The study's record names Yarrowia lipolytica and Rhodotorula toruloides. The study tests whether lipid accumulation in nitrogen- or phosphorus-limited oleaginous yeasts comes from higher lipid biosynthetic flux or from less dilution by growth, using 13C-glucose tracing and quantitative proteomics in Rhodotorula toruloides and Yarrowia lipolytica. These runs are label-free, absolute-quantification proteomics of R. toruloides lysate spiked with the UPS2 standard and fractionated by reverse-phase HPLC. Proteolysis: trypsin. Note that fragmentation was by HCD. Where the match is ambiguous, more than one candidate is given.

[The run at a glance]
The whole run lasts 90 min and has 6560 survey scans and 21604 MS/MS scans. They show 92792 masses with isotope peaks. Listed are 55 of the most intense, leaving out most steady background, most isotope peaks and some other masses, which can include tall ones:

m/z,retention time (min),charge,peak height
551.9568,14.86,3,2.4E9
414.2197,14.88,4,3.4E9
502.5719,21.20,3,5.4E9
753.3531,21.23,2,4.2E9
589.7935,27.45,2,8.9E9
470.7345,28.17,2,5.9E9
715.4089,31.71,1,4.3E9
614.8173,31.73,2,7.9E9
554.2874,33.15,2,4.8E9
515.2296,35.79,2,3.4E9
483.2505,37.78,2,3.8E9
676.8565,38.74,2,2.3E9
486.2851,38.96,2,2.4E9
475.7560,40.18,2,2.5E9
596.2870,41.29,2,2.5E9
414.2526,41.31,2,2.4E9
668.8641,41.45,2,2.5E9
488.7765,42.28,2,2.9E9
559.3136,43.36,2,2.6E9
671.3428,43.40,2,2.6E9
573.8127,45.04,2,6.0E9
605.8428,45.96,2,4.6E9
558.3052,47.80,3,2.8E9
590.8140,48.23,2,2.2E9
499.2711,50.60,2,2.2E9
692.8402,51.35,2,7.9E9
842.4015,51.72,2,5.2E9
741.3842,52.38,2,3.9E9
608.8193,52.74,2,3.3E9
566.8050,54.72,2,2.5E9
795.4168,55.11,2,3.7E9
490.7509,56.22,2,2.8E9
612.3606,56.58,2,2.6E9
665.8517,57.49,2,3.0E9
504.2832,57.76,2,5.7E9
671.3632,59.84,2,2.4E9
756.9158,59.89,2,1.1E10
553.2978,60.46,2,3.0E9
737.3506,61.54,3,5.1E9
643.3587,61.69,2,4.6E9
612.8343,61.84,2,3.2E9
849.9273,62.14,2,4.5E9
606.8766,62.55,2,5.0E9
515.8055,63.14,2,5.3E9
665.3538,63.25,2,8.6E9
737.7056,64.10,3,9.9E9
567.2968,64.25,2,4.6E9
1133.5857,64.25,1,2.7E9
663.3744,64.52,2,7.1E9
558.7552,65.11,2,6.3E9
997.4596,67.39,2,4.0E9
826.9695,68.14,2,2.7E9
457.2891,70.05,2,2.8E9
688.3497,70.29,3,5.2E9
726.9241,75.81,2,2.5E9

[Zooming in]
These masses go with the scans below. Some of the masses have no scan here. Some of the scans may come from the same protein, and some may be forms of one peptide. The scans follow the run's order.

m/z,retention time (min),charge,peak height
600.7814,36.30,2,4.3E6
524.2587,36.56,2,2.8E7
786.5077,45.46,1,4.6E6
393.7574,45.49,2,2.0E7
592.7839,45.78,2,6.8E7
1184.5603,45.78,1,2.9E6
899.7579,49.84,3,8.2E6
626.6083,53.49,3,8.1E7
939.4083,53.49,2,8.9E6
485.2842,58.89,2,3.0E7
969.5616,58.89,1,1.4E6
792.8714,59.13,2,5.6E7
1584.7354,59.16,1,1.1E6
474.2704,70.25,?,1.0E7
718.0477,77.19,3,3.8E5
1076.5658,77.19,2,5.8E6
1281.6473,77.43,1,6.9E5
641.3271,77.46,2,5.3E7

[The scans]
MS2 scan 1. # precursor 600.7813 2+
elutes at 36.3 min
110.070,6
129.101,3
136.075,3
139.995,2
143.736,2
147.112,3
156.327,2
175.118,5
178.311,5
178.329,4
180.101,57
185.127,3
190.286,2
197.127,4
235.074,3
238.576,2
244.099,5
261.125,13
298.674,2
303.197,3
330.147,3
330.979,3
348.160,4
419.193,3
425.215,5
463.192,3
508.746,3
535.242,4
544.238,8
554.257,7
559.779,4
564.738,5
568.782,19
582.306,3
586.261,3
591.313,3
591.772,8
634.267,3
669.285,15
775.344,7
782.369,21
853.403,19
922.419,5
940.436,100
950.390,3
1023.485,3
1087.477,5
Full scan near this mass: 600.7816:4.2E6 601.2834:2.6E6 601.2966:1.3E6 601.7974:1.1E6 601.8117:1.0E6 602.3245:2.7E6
Peptide candidates:
* LM(ox)SALDESYR (secure)
Protein: Sec7 guanine nucleotide exchange factor (AAT19DRAFT_10321, A0A2T0A0G0)
Matched peaks: 175.118 -> y1 | 425.215 -> y3 | 554.257 -> y4 | 669.285 -> y5 | 782.369 -> y6 | 853.403 -> y7 | 940.436 -> y8 | 1087.477 -> y9 | 544.238 -> y9²⁺ | 261.125 -> b2 | 348.160 -> b3 | 419.193 -> b4 | 922.419 -> y8-H2O | 535.242 -> y9-H2O²⁺ | 197.127 -> b2-CH4SO | 330.147 -> b3-H2O | 568.782 -> parent-CH4SO²⁺ | 591.772 -> parent-H2O²⁺ | 185.127 -> internal-AL | 235.074 -> internal-M(ox)S | 136.075 -> Y immonium

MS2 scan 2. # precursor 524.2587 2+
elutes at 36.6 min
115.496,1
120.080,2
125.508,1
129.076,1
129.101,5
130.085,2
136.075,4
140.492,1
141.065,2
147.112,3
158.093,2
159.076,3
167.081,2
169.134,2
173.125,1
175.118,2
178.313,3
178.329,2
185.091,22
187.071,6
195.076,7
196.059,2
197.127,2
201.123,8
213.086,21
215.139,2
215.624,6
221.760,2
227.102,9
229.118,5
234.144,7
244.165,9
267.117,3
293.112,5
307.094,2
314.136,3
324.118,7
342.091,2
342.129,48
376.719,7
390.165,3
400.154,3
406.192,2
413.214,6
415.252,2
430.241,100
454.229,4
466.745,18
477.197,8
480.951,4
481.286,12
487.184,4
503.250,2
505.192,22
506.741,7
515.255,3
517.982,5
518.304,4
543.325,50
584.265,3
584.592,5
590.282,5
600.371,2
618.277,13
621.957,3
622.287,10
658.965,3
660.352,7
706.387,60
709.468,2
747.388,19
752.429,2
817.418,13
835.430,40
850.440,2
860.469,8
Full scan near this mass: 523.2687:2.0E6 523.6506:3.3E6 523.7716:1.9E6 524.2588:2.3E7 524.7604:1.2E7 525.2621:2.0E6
Peptide candidates:
* DPEYLPASR (secure)
Protein: RHTO0S24e00848g1_1 (RHTO0S_24e00848g, A0A061BGW6)
Matched peaks: 175.118 -> y1 | 430.241 -> y4 | 215.624 -> y4²⁺ | 543.325 -> y5 | 706.387 -> y6 | 835.430 -> y7 | 466.745 -> y8²⁺ | 213.086 -> b2 | 342.129 -> b3 | 505.192 -> b4 | 618.277 -> b5 | 158.093 -> y1-NH3 | 413.214 -> y4-NH3 | 817.418 -> y7-H2O | 195.076 -> b2-H2O | 324.118 -> b3-H2O | 487.184 -> b4-H2O | 185.091 -> a2 | 314.136 -> a3 | 477.197 -> a4 | 590.282 -> a5 | 515.255 -> parent-H2O²⁺ | 141.065 -> internal-AS-H2O | 159.076 -> internal-AS | 227.102 -> internal-PE | 293.112 -> internal-EY | 390.165 -> internal-PEY | 503.250 -> internal-PEYL | 136.075 -> Y immonium

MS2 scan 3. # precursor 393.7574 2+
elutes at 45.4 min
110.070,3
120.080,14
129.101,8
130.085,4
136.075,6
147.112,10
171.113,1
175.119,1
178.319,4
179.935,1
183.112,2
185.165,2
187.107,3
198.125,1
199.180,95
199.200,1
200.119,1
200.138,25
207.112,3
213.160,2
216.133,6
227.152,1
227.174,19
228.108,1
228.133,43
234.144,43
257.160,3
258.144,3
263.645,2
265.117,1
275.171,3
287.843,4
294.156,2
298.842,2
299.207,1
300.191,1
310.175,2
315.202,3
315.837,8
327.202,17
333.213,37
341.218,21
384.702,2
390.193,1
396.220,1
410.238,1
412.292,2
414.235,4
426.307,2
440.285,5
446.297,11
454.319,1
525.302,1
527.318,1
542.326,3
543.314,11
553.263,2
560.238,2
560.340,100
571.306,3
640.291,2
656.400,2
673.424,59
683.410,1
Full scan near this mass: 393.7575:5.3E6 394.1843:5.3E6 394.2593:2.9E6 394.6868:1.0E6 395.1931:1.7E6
Peptide candidates:
* LLNIVSK (probable)
Protein: Sec7 guanine nucleotide exchange factor (AAT19DRAFT_10321, A0A2T0A0G0)
Matched peaks: 147.112 -> y1 | 234.144 -> y2 | 333.213 -> y3 | 446.297 -> y4 | 560.340 -> y5 | 673.424 -> y6 | 227.174 -> b2 | 341.218 -> b3 | 129.101 -> y1-H2O | 130.085 -> y1-NH3 | 216.133 -> y2-H2O | 315.202 -> y3-H2O | 542.326 -> y5-H2O | 543.314 -> y5-NH3 | 656.400 -> y6-NH3 | 199.180 -> a2 | 185.165 -> internal-IV-CO | 187.107 -> internal-VS | 200.138 -> internal-LN-CO | 213.160 -> internal-IV | 228.133 -> internal-LN | 300.191 -> internal-IVS | 327.202 -> internal-NIV | 414.235 -> internal-NIVS | 440.285 -> internal-LNIV

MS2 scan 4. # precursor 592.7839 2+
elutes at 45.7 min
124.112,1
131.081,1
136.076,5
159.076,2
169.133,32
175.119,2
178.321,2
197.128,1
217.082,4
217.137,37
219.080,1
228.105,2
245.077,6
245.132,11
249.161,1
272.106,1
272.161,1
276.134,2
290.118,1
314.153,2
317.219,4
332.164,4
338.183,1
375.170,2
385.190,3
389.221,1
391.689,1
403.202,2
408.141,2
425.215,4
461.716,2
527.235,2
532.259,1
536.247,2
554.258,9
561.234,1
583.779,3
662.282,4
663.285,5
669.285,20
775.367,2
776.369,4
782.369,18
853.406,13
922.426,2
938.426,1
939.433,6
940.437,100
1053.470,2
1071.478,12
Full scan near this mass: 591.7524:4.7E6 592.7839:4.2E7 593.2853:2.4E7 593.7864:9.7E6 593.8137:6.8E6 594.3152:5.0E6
Relative to scan 1, the neutral mass is about 15.99 Da lighter. Shared peaks include scan 1's y1, y3, y4, y5, y6, y7 and y8. Moved by the same mass, divided by the ion's charge: scan 1's b2 to 245.132, b3 to 332.164, b4 to 403.202, y9 to 1071.478, y9²⁺ to 536.247.
Peptide candidates:
* LMSALDESYR (secure)
Protein: Sec7 guanine nucleotide exchange factor (AAT19DRAFT_10321, A0A2T0A0G0)
Matched peaks: 175.119 -> y1 | 338.183 -> y2 | 425.215 -> y3 | 554.258 -> y4 | 669.285 -> y5 | 782.369 -> y6 | 391.689 -> y6²⁺ | 853.406 -> y7 | 940.437 -> y8 | 1071.478 -> y9 | 536.247 -> y9²⁺ | 245.132 -> b2 | 332.164 -> b3 | 403.202 -> b4 | 922.426 -> y8-H2O | 461.716 -> y8-H2O²⁺ | 1053.470 -> y9-H2O | 527.235 -> y9-H2O²⁺ | 314.153 -> b3-H2O | 385.190 -> b4-H2O | 217.137 -> a2 | 583.779 -> parent-H2O²⁺ | 131.081 -> internal-SA-CO | 159.076 -> internal-SA | 217.082 -> internal-ES | 219.080 -> internal-MS | 272.106 -> internal-MSA-H2O | 272.161 -> internal-SAL | 290.118 -> internal-MSA | 136.076 -> Y immonium
Probable co-eluting peptide: DEYITADC(nem)K, 2+, precursor 591.75. Ions: 245.077 -> b2 | 375.170 -> y2 | 408.141 -> b3 | 561.234 -> y4 | 662.282 -> y5 | 775.367 -> y6 | 938.426 -> y7

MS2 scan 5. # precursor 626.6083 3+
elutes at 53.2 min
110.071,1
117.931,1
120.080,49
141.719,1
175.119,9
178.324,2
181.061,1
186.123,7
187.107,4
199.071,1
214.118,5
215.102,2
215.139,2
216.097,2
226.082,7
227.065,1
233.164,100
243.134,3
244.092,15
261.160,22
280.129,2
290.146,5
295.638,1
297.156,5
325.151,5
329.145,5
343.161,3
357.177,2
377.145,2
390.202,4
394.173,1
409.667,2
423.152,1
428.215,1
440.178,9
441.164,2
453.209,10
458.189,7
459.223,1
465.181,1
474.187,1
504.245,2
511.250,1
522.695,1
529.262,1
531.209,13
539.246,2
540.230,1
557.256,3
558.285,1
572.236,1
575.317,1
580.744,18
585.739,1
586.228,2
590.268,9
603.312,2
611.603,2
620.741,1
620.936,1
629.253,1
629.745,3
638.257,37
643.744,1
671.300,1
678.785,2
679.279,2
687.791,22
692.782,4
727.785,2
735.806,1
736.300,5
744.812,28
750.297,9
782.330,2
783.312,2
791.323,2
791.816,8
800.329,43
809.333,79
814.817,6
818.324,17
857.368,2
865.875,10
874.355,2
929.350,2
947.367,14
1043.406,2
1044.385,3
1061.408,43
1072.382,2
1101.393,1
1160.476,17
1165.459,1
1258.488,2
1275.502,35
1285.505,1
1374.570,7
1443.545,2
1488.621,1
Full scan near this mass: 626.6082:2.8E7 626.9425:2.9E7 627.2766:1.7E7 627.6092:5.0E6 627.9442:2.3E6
Peptide candidates:
* FIENVDVNEC(nem)HYDR (secure)
Protein: Proteasome subunit beta (AAT19DRAFT_9115, A0A2T0AJ44)
Matched peaks: 175.119 -> y1 | 290.146 -> y2 | 453.209 -> y3 | 590.268 -> y4 | 295.638 -> y4²⁺ | 818.324 -> y5 | 409.667 -> y5²⁺ | 947.367 -> y6 | 474.187 -> y6²⁺ | 1061.408 -> y7 | 531.209 -> y7²⁺ | 1160.476 -> y8 | 580.744 -> y8²⁺ | 1275.502 -> y9 | 638.257 -> y9²⁺ | 1374.570 -> y10 | 687.791 -> y10²⁺ | 1488.621 -> y11 | 744.812 -> y11²⁺ | 809.333 -> y12²⁺ | 865.875 -> y13²⁺ | 261.160 -> b2 | 390.202 -> b3 | 504.245 -> b4 | 603.312 -> b5 | 929.350 -> y6-H2O | 465.181 -> y6-H2O²⁺ | 1043.406 -> y7-H2O | 1044.385 -> y7-NH3 | 522.695 -> y7-NH3²⁺ | 1258.488 -> y9-NH3 | 629.253 -> y9-H2O²⁺ | 629.745 -> y9-NH3²⁺ | 678.785 -> y10-H2O²⁺ | 679.279 -> y10-NH3²⁺ | 735.806 -> y11-H2O²⁺ | 736.300 -> y11-NH3²⁺ | 857.368 -> y13-NH3²⁺ | 233.164 -> a2 | 575.317 -> a5 | 620.936 -> parent-NH3³⁺ | 186.123 -> internal-NV-CO | 187.107 -> internal-VD-CO | 214.118 -> internal-NV | 215.102 -> internal-VD | 215.139 -> internal-IE-CO | 216.097 -> internal-EN-CO | 226.082 -> internal-EN-H2O | 243.134 -> internal-IE | 244.092 -> internal-EN | 325.151 -> internal-ENV-H2O | 329.145 -> internal-NVD | 343.161 -> internal-ENV | 357.177 -> internal-IEN | 428.215 -> internal-NVDV | 458.189 -> internal-ENVD | 110.071 -> H immonium | 120.080 -> F immonium

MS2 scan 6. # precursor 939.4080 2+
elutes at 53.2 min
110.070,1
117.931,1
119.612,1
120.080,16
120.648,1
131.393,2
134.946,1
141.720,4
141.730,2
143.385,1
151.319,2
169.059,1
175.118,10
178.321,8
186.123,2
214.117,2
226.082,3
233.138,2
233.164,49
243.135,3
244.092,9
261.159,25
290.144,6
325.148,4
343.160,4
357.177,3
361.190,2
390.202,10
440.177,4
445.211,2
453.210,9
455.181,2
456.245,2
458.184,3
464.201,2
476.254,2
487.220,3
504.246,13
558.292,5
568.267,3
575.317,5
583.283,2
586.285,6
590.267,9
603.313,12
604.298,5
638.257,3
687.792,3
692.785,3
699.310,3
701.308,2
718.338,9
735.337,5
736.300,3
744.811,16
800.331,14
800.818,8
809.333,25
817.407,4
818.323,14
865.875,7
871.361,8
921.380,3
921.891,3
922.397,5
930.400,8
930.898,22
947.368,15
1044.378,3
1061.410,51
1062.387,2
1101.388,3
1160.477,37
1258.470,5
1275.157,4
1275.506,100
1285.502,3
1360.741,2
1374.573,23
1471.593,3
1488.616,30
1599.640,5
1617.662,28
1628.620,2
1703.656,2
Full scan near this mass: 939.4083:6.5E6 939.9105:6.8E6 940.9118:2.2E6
The same neutral mass as scan 5, at another charge and at about the same time. Shared peaks include scan 5's y9, y9²⁺, y10, y10²⁺, y11, y11²⁺, y12²⁺ and y13²⁺.
Peptide candidates:
* FIENVDVNEC(nem)HYDR (secure)
Protein: Proteasome subunit beta (AAT19DRAFT_9115, A0A2T0AJ44)
Matched peaks: 175.118 -> y1 | 290.144 -> y2 | 453.210 -> y3 | 590.267 -> y4 | 818.323 -> y5 | 947.368 -> y6 | 1061.410 -> y7 | 1160.477 -> y8 | 1275.506 -> y9 | 638.257 -> y9²⁺ | 1374.573 -> y10 | 687.792 -> y10²⁺ | 1488.616 -> y11 | 744.811 -> y11²⁺ | 1617.662 -> y12 | 809.333 -> y12²⁺ | 865.875 -> y13²⁺ | 261.159 -> b2 | 390.202 -> b3 | 504.246 -> b4 | 603.313 -> b5 | 718.338 -> b6 | 817.407 -> b7 | 1044.378 -> y7-NH3 | 1258.470 -> y9-NH3 | 1471.593 -> y11-NH3 | 736.300 -> y11-NH3²⁺ | 1599.640 -> y12-H2O | 800.331 -> y12-H2O²⁺ | 800.818 -> y12-NH3²⁺ | 487.220 -> b4-NH3 | 586.285 -> b5-NH3 | 701.308 -> b6-NH3 | 233.164 -> a2 | 476.254 -> a4 | 575.317 -> a5 | 930.400 -> parent-H2O²⁺ | 930.898 -> parent-NH3²⁺ | 186.123 -> internal-NV-CO | 214.117 -> internal-NV | 226.082 -> internal-EN-H2O | 243.135 -> internal-IE | 244.092 -> internal-EN | 325.148 -> internal-ENV-H2O | 343.160 -> internal-ENV | 357.177 -> internal-IEN | 456.245 -> internal-IENV | 458.184 -> internal-ENVD | 110.070 -> H immonium | 120.080 -> F immonium

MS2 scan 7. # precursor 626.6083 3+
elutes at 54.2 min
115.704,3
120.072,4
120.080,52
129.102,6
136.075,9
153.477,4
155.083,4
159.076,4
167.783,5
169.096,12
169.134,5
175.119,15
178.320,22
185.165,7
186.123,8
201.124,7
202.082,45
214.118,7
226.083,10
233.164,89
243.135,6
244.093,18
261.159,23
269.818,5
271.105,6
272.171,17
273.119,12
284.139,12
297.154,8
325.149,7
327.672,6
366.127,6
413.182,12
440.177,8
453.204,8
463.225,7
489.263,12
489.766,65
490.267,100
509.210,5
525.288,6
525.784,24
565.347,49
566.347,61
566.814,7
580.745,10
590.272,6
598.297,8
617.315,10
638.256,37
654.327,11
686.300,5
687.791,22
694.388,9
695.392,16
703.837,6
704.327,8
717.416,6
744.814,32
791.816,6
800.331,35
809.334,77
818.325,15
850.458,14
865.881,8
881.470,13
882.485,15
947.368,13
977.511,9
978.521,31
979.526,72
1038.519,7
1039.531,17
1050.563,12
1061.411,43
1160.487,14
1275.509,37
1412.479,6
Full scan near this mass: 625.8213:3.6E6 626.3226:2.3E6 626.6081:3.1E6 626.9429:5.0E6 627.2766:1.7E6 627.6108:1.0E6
The same precursor as scan 5. Recurring here: scan 5's y8, y8²⁺, y9, y9²⁺, y10²⁺, y11²⁺, y12²⁺ and y13²⁺.
Peptide candidates:
* FIENVDVNEC(nem)HYDR (secure)
Protein: Proteasome subunit beta (AAT19DRAFT_9115, A0A2T0AJ44)
Matched peaks: 175.119 -> y1 | 453.204 -> y3 | 590.272 -> y4 | 818.325 -> y5 | 947.368 -> y6 | 1061.411 -> y7 | 1160.487 -> y8 | 580.745 -> y8²⁺ | 1275.509 -> y9 | 638.256 -> y9²⁺ | 687.791 -> y10²⁺ | 744.814 -> y11²⁺ | 809.334 -> y12²⁺ | 865.881 -> y13²⁺ | 261.159 -> b2 | 273.119 -> y2-NH3 | 800.331 -> y12-H2O²⁺ | 233.164 -> a2 | 120.080 -> F immonium | 136.075 -> Y immonium

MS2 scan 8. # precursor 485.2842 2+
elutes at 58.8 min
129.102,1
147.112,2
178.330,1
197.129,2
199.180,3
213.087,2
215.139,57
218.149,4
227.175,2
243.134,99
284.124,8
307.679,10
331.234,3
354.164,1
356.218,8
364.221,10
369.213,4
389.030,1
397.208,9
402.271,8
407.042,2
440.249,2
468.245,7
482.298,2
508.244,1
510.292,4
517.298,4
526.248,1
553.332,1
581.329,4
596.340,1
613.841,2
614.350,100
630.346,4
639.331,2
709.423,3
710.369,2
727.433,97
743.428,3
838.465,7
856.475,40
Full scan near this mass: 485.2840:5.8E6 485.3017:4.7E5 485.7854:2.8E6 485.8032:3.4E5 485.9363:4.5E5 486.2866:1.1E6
Peptide candidates:
* IELPDALAK (secure)
Protein: Sec7 guanine nucleotide exchange factor (AAT19DRAFT_10321, A0A2T0A0G0)
Matched peaks: 147.112 -> y1 | 218.149 -> y2 | 331.234 -> y3 | 402.271 -> y4 | 517.298 -> y5 | 614.350 -> y6 | 307.679 -> y6²⁺ | 727.433 -> y7 | 364.221 -> y7²⁺ | 856.475 -> y8 | 243.134 -> b2 | 356.218 -> b3 | 639.331 -> b6 | 129.102 -> y1-H2O | 596.340 -> y6-H2O | 709.423 -> y7-H2O | 838.465 -> y8-H2O | 215.139 -> a2 | 213.087 -> internal-PD | 284.124 -> internal-PDA | 397.208 -> internal-LPDA | 468.245 -> internal-PDALA

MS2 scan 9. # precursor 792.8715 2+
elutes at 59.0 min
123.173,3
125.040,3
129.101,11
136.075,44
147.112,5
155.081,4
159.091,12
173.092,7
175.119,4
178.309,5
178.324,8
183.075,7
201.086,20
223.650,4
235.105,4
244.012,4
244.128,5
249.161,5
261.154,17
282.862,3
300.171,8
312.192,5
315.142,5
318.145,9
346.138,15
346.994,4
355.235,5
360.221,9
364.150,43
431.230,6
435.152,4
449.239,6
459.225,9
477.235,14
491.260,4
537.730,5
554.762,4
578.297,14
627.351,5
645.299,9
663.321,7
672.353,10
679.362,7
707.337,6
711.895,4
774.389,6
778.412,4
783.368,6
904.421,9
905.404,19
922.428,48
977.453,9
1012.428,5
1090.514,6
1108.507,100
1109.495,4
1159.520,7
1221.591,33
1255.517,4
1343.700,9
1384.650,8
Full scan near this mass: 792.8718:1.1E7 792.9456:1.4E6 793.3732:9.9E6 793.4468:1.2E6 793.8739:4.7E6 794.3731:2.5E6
Peptide candidates:
* EAYLWQSESMVNK (secure)
Protein: Sec7 guanine nucleotide exchange factor (AAT19DRAFT_10321, A0A2T0A0G0)
Matched peaks: 147.112 -> y1 | 261.154 -> y2 | 360.221 -> y3 | 491.260 -> y4 | 578.297 -> y5 | 707.337 -> y6 | 922.428 -> y8 | 1108.507 -> y9 | 554.762 -> y9²⁺ | 1221.591 -> y10 | 1384.650 -> y11 | 201.086 -> b2 | 364.150 -> b3 | 477.235 -> b4 | 663.321 -> b5 | 129.101 -> y1-H2O | 244.128 -> y2-NH3 | 904.421 -> y8-H2O | 905.404 -> y8-NH3 | 1090.514 -> y9-H2O | 183.075 -> b2-H2O | 346.138 -> b3-H2O | 459.225 -> b4-H2O | 645.299 -> b5-H2O | 173.092 -> a2 | 449.239 -> a4 | 235.105 -> internal-AY | 300.171 -> internal-LW | 315.142 -> internal-WQ | 318.145 -> internal-SMV | 435.152 -> internal-SESM | 136.075 -> Y immonium | 159.091 -> W immonium

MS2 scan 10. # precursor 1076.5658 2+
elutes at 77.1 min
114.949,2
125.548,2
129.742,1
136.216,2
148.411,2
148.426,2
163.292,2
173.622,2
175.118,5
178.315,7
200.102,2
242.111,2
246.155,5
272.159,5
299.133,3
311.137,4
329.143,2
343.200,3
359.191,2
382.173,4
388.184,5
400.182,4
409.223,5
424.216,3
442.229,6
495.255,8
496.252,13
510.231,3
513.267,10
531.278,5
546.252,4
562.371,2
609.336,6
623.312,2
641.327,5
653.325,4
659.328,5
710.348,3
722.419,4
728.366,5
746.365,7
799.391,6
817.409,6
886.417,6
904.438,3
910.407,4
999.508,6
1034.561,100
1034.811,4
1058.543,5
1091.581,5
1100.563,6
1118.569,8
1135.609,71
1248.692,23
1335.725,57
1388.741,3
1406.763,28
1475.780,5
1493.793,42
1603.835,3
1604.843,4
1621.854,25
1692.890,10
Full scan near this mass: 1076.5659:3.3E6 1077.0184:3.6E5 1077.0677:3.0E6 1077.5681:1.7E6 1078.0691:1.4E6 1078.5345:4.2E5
Peptide candidates:
* SAISTAQSASLTPSQLLSYAR (secure)
Protein: Mediator of RNA polymerase II transcription subunit 4 (MED4, A0A2T0A945)
Matched peaks: 175.118 -> y1 | 246.155 -> y2 | 409.223 -> y3 | 496.252 -> y4 | 609.336 -> y5 | 722.419 -> y6 | 1034.561 -> y9 | 1135.609 -> y10 | 1248.692 -> y11 | 1335.725 -> y12 | 1406.763 -> y13 | 1493.793 -> y14 | 1621.854 -> y15 | 1692.890 -> y16 | 272.159 -> b3 | 359.191 -> b4 | 531.278 -> b6 | 659.328 -> b7 | 746.365 -> b8 | 817.409 -> b9 | 904.438 -> b10 | 1118.569 -> b12 | 1388.741 -> y13-H2O | 1475.780 -> y14-H2O | 1603.835 -> y15-H2O | 1604.843 -> y15-NH3 | 442.229 -> b5-H2O | 513.267 -> b6-H2O | 641.327 -> b7-H2O | 799.391 -> b9-H2O | 886.417 -> b10-H2O | 999.508 -> b11-H2O | 1100.563 -> b12-H2O | 200.102 -> internal-AQ | 388.184 -> internal-STAQ

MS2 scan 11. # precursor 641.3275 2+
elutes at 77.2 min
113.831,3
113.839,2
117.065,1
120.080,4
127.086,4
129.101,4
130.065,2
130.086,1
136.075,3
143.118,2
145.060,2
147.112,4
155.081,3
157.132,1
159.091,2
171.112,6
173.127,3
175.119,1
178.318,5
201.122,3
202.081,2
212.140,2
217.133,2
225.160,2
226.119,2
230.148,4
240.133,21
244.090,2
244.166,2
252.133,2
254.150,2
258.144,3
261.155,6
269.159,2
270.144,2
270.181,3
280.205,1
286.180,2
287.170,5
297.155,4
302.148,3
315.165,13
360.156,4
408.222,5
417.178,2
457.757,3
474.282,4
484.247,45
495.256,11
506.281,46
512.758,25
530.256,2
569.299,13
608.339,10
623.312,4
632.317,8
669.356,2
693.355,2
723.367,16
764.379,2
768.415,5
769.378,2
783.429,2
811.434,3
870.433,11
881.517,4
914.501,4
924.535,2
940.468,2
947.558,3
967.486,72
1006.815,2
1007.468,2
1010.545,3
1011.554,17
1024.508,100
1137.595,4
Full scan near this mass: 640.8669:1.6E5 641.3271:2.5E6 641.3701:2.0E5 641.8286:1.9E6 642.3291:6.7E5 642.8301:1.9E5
Peptide candidates:
* GSIGPFDLSFNK (secure)
Protein: RHTO0S24e00848g1_1 (RHTO0S_24e00848g, A0A061BGW6)
Matched peaks: 147.112 -> y1 | 261.155 -> y2 | 408.222 -> y3 | 495.256 -> y4 | 608.339 -> y5 | 723.367 -> y6 | 870.433 -> y7 | 967.486 -> y8 | 484.247 -> y8²⁺ | 1024.508 -> y9 | 512.758 -> y9²⁺ | 1137.595 -> y10 | 569.299 -> y10²⁺ | 145.060 -> b2 | 258.144 -> b3 | 315.165 -> b4 | 129.101 -> y1-H2O | 130.086 -> y1-NH3 | 240.133 -> b3-H2O | 297.155 -> b4-H2O | 117.065 -> a2 | 230.148 -> a3 | 287.170 -> a4 | 632.317 -> parent-H2O²⁺ | 127.086 -> internal-GP-CO | 143.118 -> internal-IG-CO | 155.081 -> internal-GP | 171.112 -> internal-IG | 173.127 -> internal-SI-CO | 201.122 -> internal-SI | 302.148 -> internal-GPF | 360.156 -> internal-PFD | 417.178 -> internal-GPFD | 120.080 -> F immonium

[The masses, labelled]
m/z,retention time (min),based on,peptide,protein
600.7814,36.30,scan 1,LM(ox)SALDESYR,Sec7 guanine nucleotide exchange factor (A0A2T0A0G0)
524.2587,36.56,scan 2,DPEYLPASR,RHTO0S24e00848g1_1 (A0A061BGW6)
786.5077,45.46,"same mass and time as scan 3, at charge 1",LLNIVSK,Sec7 guanine nucleotide exchange factor (A0A2T0A0G0)
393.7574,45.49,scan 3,LLNIVSK,Sec7 guanine nucleotide exchange factor (A0A2T0A0G0)
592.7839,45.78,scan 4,LMSALDESYR,Sec7 guanine nucleotide exchange factor (A0A2T0A0G0)
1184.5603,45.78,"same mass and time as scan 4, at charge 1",LMSALDESYR,Sec7 guanine nucleotide exchange factor (A0A2T0A0G0)
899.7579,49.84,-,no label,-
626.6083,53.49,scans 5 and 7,FIENVDVNEC(nem)HYDR,Proteasome subunit beta (A0A2T0AJ44)
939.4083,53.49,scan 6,FIENVDVNEC(nem)HYDR,Proteasome subunit beta (A0A2T0AJ44)
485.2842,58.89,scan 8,IELPDALAK,Sec7 guanine nucleotide exchange factor (A0A2T0A0G0)
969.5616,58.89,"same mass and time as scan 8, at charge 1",IELPDALAK,Sec7 guanine nucleotide exchange factor (A0A2T0A0G0)
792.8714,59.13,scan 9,EAYLWQSESMVNK,Sec7 guanine nucleotide exchange factor (A0A2T0A0G0)
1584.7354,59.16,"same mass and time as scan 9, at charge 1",EAYLWQSESMVNK,Sec7 guanine nucleotide exchange factor (A0A2T0A0G0)
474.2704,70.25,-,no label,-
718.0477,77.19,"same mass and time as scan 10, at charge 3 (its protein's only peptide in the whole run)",SAISTAQSASLTPSQLLSYAR,MED4 (rests on one peptide)
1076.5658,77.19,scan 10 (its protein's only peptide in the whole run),SAISTAQSASLTPSQLLSYAR,MED4 (rests on one peptide)
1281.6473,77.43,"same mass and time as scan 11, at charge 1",GSIGPFDLSFNK,RHTO0S24e00848g1_1 (A0A061BGW6)
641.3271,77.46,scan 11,GSIGPFDLSFNK,RHTO0S24e00848g1_1 (A0A061BGW6)

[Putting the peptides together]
- Scans 1, 3, 4, 8 and 9: 4 peptides of Sec7 guanine nucleotide exchange factor (AAT19DRAFT_10321, A0A2T0A0G0). These scans cover residues 478-486, 818-824, 1200-1212 and 1927-1936 of its 2092 residues.
- Scans 2 and 11: 2 peptides of RHTO0S24e00848g1_1 (RHTO0S_24e00848g, A0A061BGW6). These scans cover residues 258-269 and 375-383 of its 698 residues.